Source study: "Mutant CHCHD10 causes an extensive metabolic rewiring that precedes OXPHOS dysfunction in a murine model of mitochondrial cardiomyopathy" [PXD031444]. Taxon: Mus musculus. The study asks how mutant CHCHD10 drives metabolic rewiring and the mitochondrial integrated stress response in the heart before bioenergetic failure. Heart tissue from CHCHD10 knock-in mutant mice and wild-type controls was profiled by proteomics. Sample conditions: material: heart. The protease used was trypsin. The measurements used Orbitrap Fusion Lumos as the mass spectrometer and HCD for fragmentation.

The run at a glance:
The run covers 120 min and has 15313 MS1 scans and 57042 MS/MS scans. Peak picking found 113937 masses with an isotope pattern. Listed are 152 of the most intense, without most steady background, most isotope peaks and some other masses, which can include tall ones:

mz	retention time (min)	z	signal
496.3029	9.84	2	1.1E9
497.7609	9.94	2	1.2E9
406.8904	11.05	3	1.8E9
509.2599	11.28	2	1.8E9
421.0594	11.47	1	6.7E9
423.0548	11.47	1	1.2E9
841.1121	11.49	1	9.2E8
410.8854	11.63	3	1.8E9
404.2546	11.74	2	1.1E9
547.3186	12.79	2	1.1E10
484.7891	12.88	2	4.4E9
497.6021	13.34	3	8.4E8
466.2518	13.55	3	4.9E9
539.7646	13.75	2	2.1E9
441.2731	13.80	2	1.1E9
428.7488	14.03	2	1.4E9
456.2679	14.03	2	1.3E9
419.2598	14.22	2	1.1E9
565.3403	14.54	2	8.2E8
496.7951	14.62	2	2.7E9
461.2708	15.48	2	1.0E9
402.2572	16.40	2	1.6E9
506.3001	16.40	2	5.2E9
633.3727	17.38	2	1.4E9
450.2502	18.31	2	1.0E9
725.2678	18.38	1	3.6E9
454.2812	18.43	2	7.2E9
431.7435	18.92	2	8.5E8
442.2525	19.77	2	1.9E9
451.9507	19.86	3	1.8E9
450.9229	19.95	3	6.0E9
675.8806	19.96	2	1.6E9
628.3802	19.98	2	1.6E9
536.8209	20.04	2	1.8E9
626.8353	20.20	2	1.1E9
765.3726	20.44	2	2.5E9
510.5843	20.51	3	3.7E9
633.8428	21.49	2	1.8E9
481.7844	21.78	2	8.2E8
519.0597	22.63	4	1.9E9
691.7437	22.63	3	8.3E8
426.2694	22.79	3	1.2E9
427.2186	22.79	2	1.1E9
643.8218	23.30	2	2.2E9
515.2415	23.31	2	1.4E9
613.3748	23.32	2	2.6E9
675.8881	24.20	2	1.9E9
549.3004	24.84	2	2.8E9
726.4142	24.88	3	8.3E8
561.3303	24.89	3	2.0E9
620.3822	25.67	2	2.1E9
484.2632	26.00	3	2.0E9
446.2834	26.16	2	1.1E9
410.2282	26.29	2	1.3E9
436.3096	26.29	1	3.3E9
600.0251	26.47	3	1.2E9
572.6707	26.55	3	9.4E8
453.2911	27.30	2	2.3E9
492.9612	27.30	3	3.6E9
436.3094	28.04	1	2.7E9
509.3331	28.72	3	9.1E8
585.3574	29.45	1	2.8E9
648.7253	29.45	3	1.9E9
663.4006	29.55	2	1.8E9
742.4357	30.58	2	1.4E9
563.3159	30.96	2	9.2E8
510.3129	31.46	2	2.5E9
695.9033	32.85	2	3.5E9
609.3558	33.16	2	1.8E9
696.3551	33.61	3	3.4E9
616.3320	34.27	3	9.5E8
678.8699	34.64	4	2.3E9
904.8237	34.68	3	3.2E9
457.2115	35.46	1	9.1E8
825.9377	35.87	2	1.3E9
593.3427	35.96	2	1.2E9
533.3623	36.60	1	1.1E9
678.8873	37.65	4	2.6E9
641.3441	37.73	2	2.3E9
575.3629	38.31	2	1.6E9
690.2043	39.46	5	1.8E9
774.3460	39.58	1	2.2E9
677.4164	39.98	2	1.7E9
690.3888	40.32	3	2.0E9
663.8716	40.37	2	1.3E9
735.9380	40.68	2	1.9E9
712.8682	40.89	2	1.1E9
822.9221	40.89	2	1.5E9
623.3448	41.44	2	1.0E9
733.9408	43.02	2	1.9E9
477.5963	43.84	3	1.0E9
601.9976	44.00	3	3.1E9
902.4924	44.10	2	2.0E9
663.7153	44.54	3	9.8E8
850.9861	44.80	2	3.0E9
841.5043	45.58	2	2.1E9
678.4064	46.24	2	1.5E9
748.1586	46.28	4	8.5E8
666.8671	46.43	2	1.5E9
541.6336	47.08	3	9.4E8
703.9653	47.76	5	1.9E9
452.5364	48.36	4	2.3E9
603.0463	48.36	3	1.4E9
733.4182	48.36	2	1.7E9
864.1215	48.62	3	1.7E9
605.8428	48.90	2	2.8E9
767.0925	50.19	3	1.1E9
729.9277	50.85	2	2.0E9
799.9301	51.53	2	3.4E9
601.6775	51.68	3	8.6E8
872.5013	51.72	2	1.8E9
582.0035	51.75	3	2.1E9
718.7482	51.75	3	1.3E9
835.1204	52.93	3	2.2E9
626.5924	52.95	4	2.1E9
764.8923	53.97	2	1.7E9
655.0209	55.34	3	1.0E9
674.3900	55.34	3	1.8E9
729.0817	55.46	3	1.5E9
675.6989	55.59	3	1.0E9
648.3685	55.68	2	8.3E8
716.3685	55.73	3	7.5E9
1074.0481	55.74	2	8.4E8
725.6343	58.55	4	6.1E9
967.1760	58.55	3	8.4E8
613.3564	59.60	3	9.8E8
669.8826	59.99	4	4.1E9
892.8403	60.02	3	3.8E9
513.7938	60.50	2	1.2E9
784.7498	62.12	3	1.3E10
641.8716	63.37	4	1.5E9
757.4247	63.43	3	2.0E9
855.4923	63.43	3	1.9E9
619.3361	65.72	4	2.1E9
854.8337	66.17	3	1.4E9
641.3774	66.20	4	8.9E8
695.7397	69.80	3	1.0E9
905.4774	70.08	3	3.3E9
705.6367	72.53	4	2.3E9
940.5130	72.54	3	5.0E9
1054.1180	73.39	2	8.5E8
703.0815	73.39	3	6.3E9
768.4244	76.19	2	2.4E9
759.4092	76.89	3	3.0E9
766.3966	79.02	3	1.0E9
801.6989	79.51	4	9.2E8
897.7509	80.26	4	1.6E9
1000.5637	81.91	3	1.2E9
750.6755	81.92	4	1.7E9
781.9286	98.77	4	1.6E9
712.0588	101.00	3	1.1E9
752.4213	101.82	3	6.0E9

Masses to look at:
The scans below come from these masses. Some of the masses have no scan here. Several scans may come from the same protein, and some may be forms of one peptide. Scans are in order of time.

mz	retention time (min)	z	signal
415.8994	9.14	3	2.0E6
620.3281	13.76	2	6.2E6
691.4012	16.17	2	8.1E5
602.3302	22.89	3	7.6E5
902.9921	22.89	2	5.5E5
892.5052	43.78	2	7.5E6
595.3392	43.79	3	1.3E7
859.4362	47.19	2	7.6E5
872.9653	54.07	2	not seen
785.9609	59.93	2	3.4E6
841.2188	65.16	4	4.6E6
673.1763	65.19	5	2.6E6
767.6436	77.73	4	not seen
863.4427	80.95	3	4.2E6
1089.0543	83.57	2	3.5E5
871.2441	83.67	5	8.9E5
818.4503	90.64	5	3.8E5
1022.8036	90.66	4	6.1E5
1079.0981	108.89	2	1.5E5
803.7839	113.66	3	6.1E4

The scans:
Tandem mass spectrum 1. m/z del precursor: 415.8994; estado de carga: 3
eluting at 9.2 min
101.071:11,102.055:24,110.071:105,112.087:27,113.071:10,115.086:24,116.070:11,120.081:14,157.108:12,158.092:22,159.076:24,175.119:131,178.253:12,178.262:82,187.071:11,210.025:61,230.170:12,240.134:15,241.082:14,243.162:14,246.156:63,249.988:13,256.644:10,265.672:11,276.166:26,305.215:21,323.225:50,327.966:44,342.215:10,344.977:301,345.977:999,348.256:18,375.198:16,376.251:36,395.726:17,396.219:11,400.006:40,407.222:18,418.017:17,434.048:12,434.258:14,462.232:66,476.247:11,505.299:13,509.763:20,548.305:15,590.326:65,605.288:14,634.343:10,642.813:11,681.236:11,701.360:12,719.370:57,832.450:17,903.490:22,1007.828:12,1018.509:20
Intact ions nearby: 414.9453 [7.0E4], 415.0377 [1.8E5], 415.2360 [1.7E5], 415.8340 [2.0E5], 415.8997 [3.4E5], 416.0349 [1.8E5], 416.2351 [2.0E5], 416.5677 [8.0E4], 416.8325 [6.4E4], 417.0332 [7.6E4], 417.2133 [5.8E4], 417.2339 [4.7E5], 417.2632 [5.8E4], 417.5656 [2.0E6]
Plausible peptides: no reliable match

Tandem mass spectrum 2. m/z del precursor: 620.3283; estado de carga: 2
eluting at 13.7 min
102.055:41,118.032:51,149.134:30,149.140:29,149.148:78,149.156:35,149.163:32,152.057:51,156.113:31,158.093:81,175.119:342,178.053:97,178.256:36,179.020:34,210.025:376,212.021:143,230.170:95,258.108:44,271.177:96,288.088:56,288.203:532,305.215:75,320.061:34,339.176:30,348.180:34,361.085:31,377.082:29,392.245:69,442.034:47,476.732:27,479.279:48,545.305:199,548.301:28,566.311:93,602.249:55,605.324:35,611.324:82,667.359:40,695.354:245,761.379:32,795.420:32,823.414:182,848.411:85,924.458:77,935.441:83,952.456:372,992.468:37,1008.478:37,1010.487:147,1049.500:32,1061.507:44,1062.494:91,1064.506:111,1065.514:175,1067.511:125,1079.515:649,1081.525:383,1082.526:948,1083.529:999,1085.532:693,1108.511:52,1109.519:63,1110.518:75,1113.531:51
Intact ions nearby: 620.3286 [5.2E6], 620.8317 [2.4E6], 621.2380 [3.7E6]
Plausible peptides:
- (+304.21)-SSSEQELR (prob. 99%)
Ions assigned:
175.119 → y1
288.203 → y2
545.305 → y4
761.379 → y6
848.411 → y7
392.245 → b1
479.279 → b2
566.311 → b3
695.354 → b4
823.414 → b5
952.456 → b6
158.093 → y1-NH3
271.177 → y2-NH3
548.301 → b3-H2O
667.359 → a4
795.420 → a5
924.458 → a6
611.324 → precursor-H2O++
102.055 → imm. E
305.215 → tag ion

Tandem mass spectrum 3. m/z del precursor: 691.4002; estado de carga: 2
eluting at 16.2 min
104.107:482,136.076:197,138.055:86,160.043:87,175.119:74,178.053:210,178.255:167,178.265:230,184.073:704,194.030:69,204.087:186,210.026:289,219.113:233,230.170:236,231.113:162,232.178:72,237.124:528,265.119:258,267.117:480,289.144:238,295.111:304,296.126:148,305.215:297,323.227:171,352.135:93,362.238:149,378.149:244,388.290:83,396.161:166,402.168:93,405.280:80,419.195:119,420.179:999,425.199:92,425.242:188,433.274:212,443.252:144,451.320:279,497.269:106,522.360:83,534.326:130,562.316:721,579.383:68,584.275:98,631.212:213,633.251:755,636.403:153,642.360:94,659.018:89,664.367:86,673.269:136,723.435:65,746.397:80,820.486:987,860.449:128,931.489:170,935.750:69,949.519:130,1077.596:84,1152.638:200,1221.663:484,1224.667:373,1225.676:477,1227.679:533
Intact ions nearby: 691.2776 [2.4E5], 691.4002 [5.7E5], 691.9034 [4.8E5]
Plausible peptides:
- (+304.21)-GAEPSGGAK(+304.21) (prob. 99%)
Ions assigned:
451.320 → y1
522.360 → y2
579.383 → y3
636.403 → y4
723.435 → y5
820.486 → y6
949.519 → y7
362.238 → b1
433.274 → b2
562.316 → b3
746.397 → b5
860.449 → b7
931.489 → b8
405.280 → a2
534.326 → a3
305.215 → tag ion

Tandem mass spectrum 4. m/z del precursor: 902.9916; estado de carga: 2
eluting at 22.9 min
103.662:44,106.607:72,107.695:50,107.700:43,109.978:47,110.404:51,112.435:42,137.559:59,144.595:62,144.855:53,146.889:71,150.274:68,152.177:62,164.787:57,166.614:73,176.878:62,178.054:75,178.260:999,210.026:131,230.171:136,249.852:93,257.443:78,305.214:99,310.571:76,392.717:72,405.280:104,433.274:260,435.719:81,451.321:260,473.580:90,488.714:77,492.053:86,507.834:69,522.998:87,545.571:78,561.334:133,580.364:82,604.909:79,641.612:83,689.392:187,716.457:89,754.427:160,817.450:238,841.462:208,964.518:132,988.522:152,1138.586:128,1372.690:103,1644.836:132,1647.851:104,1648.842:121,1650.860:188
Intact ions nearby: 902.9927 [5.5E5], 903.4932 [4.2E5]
Plausible peptides:
- (+304.21)-QQQQFSSSEK(+304.21) (prob. 99%)
Ions assigned:
451.321 → y1
580.364 → y2
754.427 → y4
841.462 → y5
988.522 → y6
433.274 → b1
561.334 → b2
689.392 → b3
817.450 → b4
964.518 → b5
1138.586 → b7
405.280 → a1
305.214 → tag ion

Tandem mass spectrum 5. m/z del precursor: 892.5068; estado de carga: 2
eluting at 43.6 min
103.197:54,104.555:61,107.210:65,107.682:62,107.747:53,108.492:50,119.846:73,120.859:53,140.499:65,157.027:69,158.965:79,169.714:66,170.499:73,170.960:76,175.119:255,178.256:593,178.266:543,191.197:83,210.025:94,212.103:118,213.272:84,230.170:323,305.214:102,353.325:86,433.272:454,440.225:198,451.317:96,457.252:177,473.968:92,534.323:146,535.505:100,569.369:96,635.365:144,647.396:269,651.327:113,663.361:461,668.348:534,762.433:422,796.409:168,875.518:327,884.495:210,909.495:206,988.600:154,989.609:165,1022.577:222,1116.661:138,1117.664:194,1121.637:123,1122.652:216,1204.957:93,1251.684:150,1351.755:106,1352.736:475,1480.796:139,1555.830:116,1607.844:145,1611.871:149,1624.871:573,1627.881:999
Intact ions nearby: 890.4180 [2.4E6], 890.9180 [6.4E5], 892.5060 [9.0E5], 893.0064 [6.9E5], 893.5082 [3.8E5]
Plausible peptides:
- (+304.21)-QTEVLLQPNPNAR (prob. 99%)
Ions assigned:
175.119 → y1
457.252 → y4
668.348 → y6
796.409 → y7
909.495 → y8
1022.577 → y9
1121.637 → y10
433.272 → b1
534.323 → b2
663.361 → b3
762.433 → b4
875.518 → b5
988.600 → b6
1116.661 → b7
440.225 → y4-NH3
651.327 → y6-NH3
635.365 → a3
305.214 → tag ion
989.609 → b6 13C

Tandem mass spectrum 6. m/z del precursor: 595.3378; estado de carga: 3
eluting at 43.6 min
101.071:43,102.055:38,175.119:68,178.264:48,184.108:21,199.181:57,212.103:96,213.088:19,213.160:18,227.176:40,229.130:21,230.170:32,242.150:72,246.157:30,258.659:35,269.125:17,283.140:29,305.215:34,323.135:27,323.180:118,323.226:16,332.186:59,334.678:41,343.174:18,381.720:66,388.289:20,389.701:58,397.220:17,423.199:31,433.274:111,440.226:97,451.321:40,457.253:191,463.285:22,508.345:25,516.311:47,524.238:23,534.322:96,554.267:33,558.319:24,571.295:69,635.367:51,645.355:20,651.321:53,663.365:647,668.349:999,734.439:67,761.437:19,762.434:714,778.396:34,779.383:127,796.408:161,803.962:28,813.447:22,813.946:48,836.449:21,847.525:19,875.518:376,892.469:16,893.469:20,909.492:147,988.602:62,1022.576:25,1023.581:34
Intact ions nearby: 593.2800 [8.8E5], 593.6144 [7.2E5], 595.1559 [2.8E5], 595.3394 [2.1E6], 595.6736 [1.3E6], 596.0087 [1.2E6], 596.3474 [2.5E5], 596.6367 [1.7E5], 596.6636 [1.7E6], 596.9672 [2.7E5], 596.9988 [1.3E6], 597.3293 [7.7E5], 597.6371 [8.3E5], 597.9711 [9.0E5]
Same neutral mass as scan 5, at another charge and at about the same time. Recurring here: that scan's b5, b6, y1, y4, y6, y7, y8 and y9.
Plausible peptides:
- (+304.21)-QTEVLLQPNPNAR (prob. 99%)
Ions assigned:
175.119 → y1
246.157 → y2
457.253 → y4
229.130 → y4++
571.295 → y5
668.349 → y6
334.678 → y6++
796.408 → y7
909.492 → y8
1022.576 → y9
433.274 → b1
534.322 → b2
663.365 → b3
762.434 → b4
875.518 → b5
988.602 → b6
343.174 → y3-NH3
440.226 → y4-NH3
554.267 → y5-NH3
651.321 → y6-NH3
779.383 → y7-NH3
892.469 → y8-NH3
516.311 → b2-H2O
645.355 → b3-H2O
635.367 → a3
734.439 → a4
847.525 → a5
184.108 → internal PN-CO
199.181 → internal LL-CO
212.103 → internal PN
213.160 → internal VL
227.176 → internal LL
242.150 → internal LQ
283.140 → internal PNA
423.199 → internal PNPN
101.071 → imm. Q
102.055 → imm. E
305.215 → tag ion

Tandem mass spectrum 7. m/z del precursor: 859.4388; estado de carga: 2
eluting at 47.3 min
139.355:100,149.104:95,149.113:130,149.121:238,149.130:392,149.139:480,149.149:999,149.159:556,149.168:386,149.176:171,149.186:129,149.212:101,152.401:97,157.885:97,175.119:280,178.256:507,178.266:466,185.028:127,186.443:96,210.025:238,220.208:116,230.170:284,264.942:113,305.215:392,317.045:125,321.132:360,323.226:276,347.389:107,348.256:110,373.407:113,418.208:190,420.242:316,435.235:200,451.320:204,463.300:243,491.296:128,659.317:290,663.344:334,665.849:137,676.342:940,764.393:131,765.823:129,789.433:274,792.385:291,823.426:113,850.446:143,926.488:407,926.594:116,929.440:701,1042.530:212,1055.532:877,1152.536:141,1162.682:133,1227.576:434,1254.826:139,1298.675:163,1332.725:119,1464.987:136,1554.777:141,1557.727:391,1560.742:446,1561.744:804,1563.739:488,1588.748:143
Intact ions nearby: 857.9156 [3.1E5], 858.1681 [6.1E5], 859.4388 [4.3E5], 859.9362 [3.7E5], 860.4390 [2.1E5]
Plausible peptides:
- (+304.21)-WGDEHIPGSPYR (prob. 99%)
Ions assigned:
175.119 → y1
435.235 → y3
676.342 → y6
789.433 → y7
926.488 → y8
1055.532 → y9
1227.576 → y11
491.296 → b1
663.344 → b3
792.385 → b4
929.440 → b5
1042.530 → b6
418.208 → y3-NH3
659.317 → y6-NH3
1152.536 → y10-H2O
463.300 → a1
764.393 → a4
305.215 → tag ion

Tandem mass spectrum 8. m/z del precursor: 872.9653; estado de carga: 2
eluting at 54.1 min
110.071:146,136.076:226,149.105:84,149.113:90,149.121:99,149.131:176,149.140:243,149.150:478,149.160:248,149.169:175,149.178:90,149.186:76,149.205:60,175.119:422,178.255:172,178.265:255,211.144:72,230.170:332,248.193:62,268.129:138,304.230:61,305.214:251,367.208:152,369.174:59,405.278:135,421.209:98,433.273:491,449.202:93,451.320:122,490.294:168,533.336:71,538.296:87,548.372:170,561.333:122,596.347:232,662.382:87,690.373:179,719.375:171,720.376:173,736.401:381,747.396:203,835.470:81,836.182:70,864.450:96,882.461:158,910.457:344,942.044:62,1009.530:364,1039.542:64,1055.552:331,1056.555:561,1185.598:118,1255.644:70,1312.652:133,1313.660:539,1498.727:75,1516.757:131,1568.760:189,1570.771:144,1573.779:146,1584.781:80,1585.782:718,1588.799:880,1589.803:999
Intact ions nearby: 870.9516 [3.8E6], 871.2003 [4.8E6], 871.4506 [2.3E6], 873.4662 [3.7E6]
Plausible peptides:
- (+304.21)-QGAEGYVPTSYLR (prob. 99%)
Ions assigned:
175.119 → y1
538.296 → y4
736.401 → y6
835.470 → y7
1055.552 → y9
1255.644 → y11
1312.652 → y12
433.273 → b1
490.294 → b2
561.333 → b3
690.373 → b4
747.396 → b5
910.457 → b6
1009.530 → b7
719.375 → y6-NH3
405.278 → a1
533.336 → a3
662.382 → a4
882.461 → a6
864.450 → precursor-NH3++
449.202 → internal EGYV
136.076 → imm. Y
305.214 → tag ion

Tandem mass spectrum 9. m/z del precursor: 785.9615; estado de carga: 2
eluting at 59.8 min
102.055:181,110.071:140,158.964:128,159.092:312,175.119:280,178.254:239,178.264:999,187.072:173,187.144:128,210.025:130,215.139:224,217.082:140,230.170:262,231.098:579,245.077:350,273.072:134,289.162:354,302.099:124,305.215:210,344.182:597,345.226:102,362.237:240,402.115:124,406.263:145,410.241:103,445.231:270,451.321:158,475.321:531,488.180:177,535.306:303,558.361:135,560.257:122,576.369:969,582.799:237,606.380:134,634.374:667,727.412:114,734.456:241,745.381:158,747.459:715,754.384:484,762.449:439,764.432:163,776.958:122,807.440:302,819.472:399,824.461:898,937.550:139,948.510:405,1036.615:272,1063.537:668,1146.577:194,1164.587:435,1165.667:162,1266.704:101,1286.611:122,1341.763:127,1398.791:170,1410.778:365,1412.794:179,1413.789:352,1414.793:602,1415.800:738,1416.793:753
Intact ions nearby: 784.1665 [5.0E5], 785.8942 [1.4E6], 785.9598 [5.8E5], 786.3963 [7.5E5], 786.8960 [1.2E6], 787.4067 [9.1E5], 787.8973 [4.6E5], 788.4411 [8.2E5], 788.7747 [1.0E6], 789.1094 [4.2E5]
Plausible peptides:
- (+304.21)-TEVIPPLVENR (prob. 99%)
Ions assigned:
175.119 → y1
289.162 → y2
727.412 → y6
824.461 → y7
937.550 → y8
1036.615 → y9
1165.667 → y10
406.263 → b1
535.306 → b2
634.374 → b3
747.459 → b4
807.440 → y7-NH3
606.380 → a3
776.958 → precursor-H2O++
102.055 → imm. E
305.215 → tag ion

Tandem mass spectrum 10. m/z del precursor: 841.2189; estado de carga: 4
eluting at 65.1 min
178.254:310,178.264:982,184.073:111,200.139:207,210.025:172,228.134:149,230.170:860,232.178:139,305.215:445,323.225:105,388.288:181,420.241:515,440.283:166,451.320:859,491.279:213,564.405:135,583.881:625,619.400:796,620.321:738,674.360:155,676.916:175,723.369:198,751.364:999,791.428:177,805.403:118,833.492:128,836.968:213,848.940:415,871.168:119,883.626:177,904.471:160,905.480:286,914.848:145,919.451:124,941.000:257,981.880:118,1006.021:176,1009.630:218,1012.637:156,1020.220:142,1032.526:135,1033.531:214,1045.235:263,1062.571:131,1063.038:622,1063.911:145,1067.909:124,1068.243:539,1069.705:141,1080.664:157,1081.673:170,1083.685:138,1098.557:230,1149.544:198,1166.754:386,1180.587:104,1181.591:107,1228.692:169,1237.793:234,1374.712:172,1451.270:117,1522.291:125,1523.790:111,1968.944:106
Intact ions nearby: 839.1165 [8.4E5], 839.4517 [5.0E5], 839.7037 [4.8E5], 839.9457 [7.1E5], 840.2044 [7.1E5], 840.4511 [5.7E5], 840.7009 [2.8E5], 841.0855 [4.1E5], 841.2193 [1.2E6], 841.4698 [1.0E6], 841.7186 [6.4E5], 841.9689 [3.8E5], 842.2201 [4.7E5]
Plausible peptides:
- (+304.21)-DAEMPATEK(+304.21)DLAEDAPWK(+304.21)K(+304.21) (prob. 99%)
Ions assigned:
451.320 → y1
883.626 → y2
1069.705 → y3
1166.754 → y4
583.881 → y4++
1237.793 → y5
619.400 → y5++
676.916 → y6++
833.492 → y9++
871.168 → y15+++
914.848 → y16+++
420.241 → b1
491.279 → b2
620.321 → b3
751.364 → b4
919.451 → b6
1149.544 → b8
791.428 → b9++
848.940 → b10++
905.480 → b11++
941.000 → b12++
1063.038 → b14++
1098.557 → b15++
723.369 → a4
836.968 → precursor-NH3++++
305.215 → tag ion

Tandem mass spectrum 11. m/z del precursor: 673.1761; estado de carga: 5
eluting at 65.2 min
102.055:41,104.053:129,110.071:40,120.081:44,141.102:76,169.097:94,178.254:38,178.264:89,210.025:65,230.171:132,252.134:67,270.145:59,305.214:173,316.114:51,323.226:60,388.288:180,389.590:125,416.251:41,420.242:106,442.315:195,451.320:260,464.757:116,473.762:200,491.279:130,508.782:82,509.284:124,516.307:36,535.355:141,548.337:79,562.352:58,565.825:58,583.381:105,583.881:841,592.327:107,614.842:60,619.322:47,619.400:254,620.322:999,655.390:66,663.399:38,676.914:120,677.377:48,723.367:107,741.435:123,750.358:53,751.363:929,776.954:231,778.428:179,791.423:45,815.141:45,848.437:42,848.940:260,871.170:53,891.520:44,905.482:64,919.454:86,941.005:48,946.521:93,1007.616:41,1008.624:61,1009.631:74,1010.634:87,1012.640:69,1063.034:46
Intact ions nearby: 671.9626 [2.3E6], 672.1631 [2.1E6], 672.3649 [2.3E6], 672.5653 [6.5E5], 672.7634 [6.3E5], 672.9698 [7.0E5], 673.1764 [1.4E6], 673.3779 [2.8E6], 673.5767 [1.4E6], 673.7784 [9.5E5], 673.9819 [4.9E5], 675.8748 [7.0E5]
The same neutral mass as scan 10, in a different charge state and at about the same time. Shared peaks include scan 10's b11++, b12++, b14++, y1, y4++, y5++, y6++ and y15+++.
Plausible peptides:
- (+304.21)-DAEMPATEK(+304.21)DLAEDAPWK(+304.21)K(+304.21) (prob. 99%)
Ions assigned:
451.320 → y1
442.315 → y2++
535.355 → y3++
583.881 → y4++
389.590 → y4+++
619.400 → y5++
676.914 → y6++
741.435 → y7++
776.954 → y8++
815.141 → y13+++
871.170 → y15+++
420.242 → b1
491.279 → b2
620.322 → b3
751.363 → b4
919.454 → b6
791.423 → b9++
848.940 → b10++
905.482 → b11++
941.005 → b12++
1063.034 → b14++
592.327 → a3
723.367 → a4
141.102 → internal PA-CO
169.097 → internal PA
252.134 → internal PAT-H2O
270.145 → internal PAT
316.114 → internal AED
548.337 → internal K(+304.21)D
562.352 → internal EK(+304.21)
663.399 → internal TEK(+304.21)
677.377 → internal EK(+304.21)D
778.428 → internal TEK(+304.21)D
946.521 → internal PATEK(+304.21)D
102.055 → imm. E
104.053 → imm. M
305.214 → tag ion

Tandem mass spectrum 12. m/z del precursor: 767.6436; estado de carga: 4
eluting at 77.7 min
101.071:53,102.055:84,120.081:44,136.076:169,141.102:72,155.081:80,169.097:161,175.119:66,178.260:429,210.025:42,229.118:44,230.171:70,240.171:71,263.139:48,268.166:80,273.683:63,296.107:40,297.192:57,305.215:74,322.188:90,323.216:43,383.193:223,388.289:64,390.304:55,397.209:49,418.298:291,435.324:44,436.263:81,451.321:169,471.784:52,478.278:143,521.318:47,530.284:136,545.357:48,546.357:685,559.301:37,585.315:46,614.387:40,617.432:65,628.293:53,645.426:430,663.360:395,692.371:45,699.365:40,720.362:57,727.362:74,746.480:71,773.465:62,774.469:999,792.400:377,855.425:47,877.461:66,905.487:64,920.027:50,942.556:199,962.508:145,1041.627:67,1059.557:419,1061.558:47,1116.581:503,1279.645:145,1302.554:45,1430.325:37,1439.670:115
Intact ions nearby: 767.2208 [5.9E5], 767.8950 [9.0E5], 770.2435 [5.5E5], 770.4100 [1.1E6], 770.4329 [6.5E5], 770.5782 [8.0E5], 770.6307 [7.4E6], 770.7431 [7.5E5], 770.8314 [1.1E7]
Plausible peptides:
- (+304.21)-LQVEPAVDTSGVQC(+57.02)YGPGIEGQGVFR (prob. 99%)
Ions assigned:
175.119 → y1
322.188 → y2
478.278 → y4
663.360 → y6
792.400 → y7
905.487 → y8
962.508 → y9
1059.557 → y10
530.284 → y10++
1116.581 → y11
1279.645 → y12
1439.670 → y13
418.298 → b1
546.357 → b2
645.426 → b3
774.469 → b4
942.556 → b6
1041.627 → b7
390.304 → a1
617.432 → a3
141.102 → internal PA-CO
155.081 → internal GP
169.097 → internal PA
229.118 → internal VE
268.166 → internal PAV
383.193 → internal PAVD
397.209 → internal VEPA
101.071 → imm. Q
102.055 → imm. E
120.081 → imm. F
136.076 → imm. Y
305.215 → tag ion

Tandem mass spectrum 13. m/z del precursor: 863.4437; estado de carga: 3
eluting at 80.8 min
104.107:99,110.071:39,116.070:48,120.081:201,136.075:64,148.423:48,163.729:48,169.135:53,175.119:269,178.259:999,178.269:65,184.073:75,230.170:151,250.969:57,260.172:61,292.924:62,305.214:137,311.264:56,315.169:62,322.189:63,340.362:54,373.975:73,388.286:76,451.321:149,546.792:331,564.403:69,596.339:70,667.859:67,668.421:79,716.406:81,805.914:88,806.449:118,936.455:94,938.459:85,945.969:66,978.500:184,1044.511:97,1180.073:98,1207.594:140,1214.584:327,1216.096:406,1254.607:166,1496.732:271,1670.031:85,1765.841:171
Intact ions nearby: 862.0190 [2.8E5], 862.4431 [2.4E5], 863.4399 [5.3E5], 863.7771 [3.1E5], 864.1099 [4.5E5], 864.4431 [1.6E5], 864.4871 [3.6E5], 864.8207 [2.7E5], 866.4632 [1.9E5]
Plausible peptides:
- (+304.21)-SGFARPGDLEFEDFSQVINR (prob. 90%)
Ions assigned:
175.119 → y1
716.406 → y6
978.500 → y8
1254.607 → y10
1496.732 → y12
1765.841 → y15
596.339 → b3
546.792 → b8++
667.859 → b10++
805.914 → b12++
1044.511 → b16++
1207.594 → b19++
806.449 → b5-NH3
315.169 → internal SQV
120.081 → imm. F
305.214 → tag ion

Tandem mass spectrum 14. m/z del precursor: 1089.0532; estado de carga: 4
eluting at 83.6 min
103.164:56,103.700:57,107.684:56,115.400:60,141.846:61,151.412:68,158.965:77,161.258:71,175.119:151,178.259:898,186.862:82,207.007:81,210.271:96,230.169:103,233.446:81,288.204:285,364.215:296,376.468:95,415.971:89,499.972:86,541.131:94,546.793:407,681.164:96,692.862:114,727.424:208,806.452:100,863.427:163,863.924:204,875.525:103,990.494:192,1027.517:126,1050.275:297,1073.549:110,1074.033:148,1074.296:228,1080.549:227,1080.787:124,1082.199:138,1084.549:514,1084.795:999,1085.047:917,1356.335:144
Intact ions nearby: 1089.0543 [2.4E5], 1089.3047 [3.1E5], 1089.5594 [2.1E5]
Plausible peptides:
- (+304.21)-SGFARPGDLEFEDFSQVINRVPSDSSLGTPDGRPELR with an M+1 precursor (prob. 40%)
- (+304.21)-SGFARPGDLEFEDFSQVIN(+0.98)RVPSDSSLGTPDGRPELR (prob. 20%)
The extra dalton could be deamidation or an isotope peak.
Ions assigned, assuming the first:
175.119 → y1
288.204 → y2
727.424 → y6
364.215 → y6++
692.862 → y13++
546.793 → b8++
863.427 → b13++
1080.549 → y10-NH3
806.452 → b5-NH3
1084.549 → precursor-NH3++++
863.924 → b13++ 13C
1084.795 → precursor-NH3++++ 13C
1085.047 → precursor-NH3++++ 13C2

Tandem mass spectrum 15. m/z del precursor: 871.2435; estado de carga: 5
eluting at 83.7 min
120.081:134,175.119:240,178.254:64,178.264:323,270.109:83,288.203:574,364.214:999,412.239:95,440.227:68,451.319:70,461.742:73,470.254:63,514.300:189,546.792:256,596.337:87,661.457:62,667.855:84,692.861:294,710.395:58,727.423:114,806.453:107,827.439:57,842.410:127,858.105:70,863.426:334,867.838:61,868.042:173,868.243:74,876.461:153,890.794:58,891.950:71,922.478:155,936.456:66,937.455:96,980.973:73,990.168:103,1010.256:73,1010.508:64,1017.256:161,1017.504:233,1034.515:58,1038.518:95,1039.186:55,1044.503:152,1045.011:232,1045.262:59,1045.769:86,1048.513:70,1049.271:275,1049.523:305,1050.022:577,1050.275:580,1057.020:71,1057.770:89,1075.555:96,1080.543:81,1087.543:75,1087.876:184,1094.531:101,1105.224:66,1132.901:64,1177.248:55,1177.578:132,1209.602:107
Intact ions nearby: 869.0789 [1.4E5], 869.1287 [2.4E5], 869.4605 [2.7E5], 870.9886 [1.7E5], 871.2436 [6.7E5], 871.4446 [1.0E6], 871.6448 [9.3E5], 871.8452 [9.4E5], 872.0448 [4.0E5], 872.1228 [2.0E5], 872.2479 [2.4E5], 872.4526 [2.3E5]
Compared with scan 13, the neutral mass is about 1763.87 Da heavier. Shared peaks include scan 13's b3, b8++, b10++, b16++ and y1.
Plausible peptides:
- (+304.21)-SGFARPGDLEFEDFSQVINRVPSDSSLGTPDGRPELR (prob. 90%)
Ions assigned:
175.119 → y1
288.203 → y2
514.300 → y4
727.423 → y6
364.214 → y6++
470.254 → y8++
692.861 → y13++
842.410 → y16++
891.950 → y17++
827.439 → y23+++
876.461 → y24+++
1087.543 → y29+++
1177.248 → y32+++
596.337 → b3
412.239 → b5++
546.792 → b8++
667.855 → b10++
863.426 → b13++
1044.503 → b16++
990.168 → b24+++
710.395 → y6-NH3
922.478 → y8-NH3
461.742 → y8-NH3++
1080.543 → y10-NH3
806.453 → b5-NH3
1075.555 → b8-NH3
867.838 → precursor-NH3^5
270.109 → internal PGD
440.227 → internal GRPE
120.081 → imm. F
868.042 → precursor-NH3^5 13C
868.243 → precursor-NH3^5 13C2
1045.011 → b16++ 13C
1087.876 → y29+++ 13C
1177.578 → y32+++ 13C

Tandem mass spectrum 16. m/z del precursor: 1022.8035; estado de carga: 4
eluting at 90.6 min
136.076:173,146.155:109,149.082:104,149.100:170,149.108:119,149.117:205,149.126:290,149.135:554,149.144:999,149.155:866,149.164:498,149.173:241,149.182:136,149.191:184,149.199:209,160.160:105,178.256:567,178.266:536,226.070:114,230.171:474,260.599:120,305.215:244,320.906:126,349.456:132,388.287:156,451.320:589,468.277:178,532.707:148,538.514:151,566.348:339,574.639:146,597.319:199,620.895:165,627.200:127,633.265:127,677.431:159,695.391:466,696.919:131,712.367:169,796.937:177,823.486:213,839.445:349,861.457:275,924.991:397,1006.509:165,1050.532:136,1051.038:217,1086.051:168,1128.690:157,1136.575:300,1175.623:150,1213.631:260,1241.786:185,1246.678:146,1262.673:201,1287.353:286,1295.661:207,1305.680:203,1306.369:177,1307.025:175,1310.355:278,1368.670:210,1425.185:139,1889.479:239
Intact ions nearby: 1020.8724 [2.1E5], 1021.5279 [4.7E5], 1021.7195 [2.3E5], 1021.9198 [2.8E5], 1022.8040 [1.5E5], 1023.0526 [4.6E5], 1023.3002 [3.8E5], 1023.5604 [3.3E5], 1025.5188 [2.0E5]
Plausible peptides:
- (+304.21)-YELELRPTGEVEQYSATATYELLK(+304.21)EDK(+304.21) (prob. 90%)
Ions assigned:
451.320 → y1
566.348 → y2
695.391 → y3
620.895 → y5++
677.431 → y6++
823.486 → y8++
468.277 → b1
597.319 → b2
839.445 → b4
924.991 → b13++
1006.509 → b14++
136.076 → imm. Y
305.215 → tag ion

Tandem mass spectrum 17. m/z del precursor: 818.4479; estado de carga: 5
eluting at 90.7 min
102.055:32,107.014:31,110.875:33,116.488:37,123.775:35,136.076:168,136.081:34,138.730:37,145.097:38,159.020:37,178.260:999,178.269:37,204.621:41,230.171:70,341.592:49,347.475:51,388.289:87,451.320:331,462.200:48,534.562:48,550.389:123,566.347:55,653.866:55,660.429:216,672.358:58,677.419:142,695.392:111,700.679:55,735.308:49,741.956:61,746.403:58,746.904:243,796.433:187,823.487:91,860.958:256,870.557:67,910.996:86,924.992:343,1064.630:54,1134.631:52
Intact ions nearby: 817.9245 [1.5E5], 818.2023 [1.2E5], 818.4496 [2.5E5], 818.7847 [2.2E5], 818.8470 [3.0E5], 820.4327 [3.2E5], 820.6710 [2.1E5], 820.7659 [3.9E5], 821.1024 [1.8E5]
Same neutral mass as scan 16, in a different charge state and at about the same time. The peaks in common include that scan's b13++, y1, y2, y3 and y8++.
Plausible peptides:
- (+304.21)-YELELRPTGEVEQYSATATYELLK(+304.21)EDK(+304.21) (prob. 90%)
Ions assigned:
451.320 → y1
566.347 → y2
695.392 → y3
741.956 → y7++
823.487 → y8++
653.866 → b8++
746.904 → b10++
796.433 → b11++
860.958 → b12++
924.992 → b13++
102.055 → imm. E
136.076 → imm. Y

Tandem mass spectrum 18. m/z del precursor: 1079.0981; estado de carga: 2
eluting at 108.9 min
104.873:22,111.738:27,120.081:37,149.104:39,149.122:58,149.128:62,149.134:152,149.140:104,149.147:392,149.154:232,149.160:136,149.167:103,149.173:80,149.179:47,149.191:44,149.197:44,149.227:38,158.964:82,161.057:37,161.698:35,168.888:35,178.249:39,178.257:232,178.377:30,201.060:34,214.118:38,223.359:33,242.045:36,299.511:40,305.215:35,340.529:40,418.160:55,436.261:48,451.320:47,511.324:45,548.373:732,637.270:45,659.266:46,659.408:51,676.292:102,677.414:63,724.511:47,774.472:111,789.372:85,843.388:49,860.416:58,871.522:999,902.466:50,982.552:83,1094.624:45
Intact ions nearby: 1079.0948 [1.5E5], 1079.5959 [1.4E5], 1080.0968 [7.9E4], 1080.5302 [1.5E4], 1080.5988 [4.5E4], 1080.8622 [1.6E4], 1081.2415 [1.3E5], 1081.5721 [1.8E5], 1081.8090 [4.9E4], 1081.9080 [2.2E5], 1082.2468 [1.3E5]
Plausible peptides:
- NVFDEAILAALEPPEPK(+304.21) (prob. 99%)
Ions assigned:
451.320 → y1
548.373 → y2
677.414 → y3
774.472 → y4
871.522 → y5
214.118 → b2
676.292 → b6
789.372 → b7
902.466 → b8
659.408 → y3-H2O
982.552 → y6-H2O
659.266 → b6-NH3
120.081 → imm. F
305.215 → tag ion

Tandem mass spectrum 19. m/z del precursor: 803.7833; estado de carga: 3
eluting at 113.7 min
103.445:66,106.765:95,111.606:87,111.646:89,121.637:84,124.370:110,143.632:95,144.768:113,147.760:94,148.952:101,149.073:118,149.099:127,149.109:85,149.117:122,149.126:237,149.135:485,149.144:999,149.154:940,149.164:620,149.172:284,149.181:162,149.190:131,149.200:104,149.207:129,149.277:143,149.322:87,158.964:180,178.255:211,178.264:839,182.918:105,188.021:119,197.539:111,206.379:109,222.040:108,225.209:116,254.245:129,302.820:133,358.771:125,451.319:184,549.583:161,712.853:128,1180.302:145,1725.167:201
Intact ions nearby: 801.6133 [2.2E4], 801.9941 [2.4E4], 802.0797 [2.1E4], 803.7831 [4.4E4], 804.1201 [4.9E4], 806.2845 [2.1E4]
Plausible peptides: not identified

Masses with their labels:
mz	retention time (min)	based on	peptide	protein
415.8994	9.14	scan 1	no label	-
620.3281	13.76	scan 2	(+304.21)-SSSEQELR	Sh3glb1
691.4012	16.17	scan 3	(+304.21)-GAEPSGGAK(+304.21)	Tmem38b
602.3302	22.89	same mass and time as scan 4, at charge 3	(+304.21)-QQQQFSSSEK(+304.21)	Tmem38b
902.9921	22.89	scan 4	(+304.21)-QQQQFSSSEK(+304.21)	Tmem38b
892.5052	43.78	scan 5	(+304.21)-QTEVLLQPNPNAR	Sh3glb1
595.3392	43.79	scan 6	(+304.21)-QTEVLLQPNPNAR	Sh3glb1
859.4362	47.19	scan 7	(+304.21)-WGDEHIPGSPYR	Flna
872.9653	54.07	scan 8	(+304.21)-QGAEGYVPTSYLR	Trip10
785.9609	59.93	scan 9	(+304.21)-TEVIPPLVENR	Apob
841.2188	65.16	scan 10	(+304.21)-DAEMPATEK(+304.21)DLAEDAPWK(+304.21)K(+304.21)	Flna
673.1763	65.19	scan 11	(+304.21)-DAEMPATEK(+304.21)DLAEDAPWK(+304.21)K(+304.21)	Flna
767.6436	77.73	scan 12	(+304.21)-LQVEPAVDTSGVQC(+57.02)YGPGIEGQGVFR	Flna
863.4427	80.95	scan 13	(+304.21)-SGFARPGDLEFEDFSQVINR	Trip10
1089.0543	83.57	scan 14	(+304.21)-SGFARPGDLEFEDFSQVINRVPSDSSLGTPDGRPELR with an M+1 precursor (only a guess)	Trip10, if the peptide is right
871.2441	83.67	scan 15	(+304.21)-SGFARPGDLEFEDFSQVINRVPSDSSLGTPDGRPELR	Trip10
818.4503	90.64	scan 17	(+304.21)-YELELRPTGEVEQYSATATYELLK(+304.21)EDK(+304.21)	Apob
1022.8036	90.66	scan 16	(+304.21)-YELELRPTGEVEQYSATATYELLK(+304.21)EDK(+304.21)	Apob
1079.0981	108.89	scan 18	NVFDEAILAALEPPEPK(+304.21)	Cdc42
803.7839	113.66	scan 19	no label	-

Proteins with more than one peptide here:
- Scans 2, 5 and 6: 2 peptides of Endophilin-B1 (Sh3glb1, Q9JK48). These scans cover residues 62-74 and 189-196 of its 365 residues.
- Scans 3 and 4: 2 peptides of Trimeric intracellular cation channel type B (Tmem38b, Q9DAV9). These scans cover residues 249-258 and 277-285 of its 292 residues.
- Scans 7, 10, 11 and 12: 3 peptides of Filamin-A (Flna, Q8BTM8). These scans cover residues 25-43, 1247-1272 and 2632-2643 of its 2647 residues.
- Scans 8, 13 and 15: 3 peptides of Cdc42-interacting protein 4 (Trip10, Q8CJ53). These scans cover residues 274-310 and 587-599 of its 603 residues. Scan 14 may belong here too.
- Scans 9, 16 and 17: 2 peptides of Apolipoprotein B-100 (Apob, E9Q414). These scans cover residues 950-960 and 1001-1027 of its 4505 residues.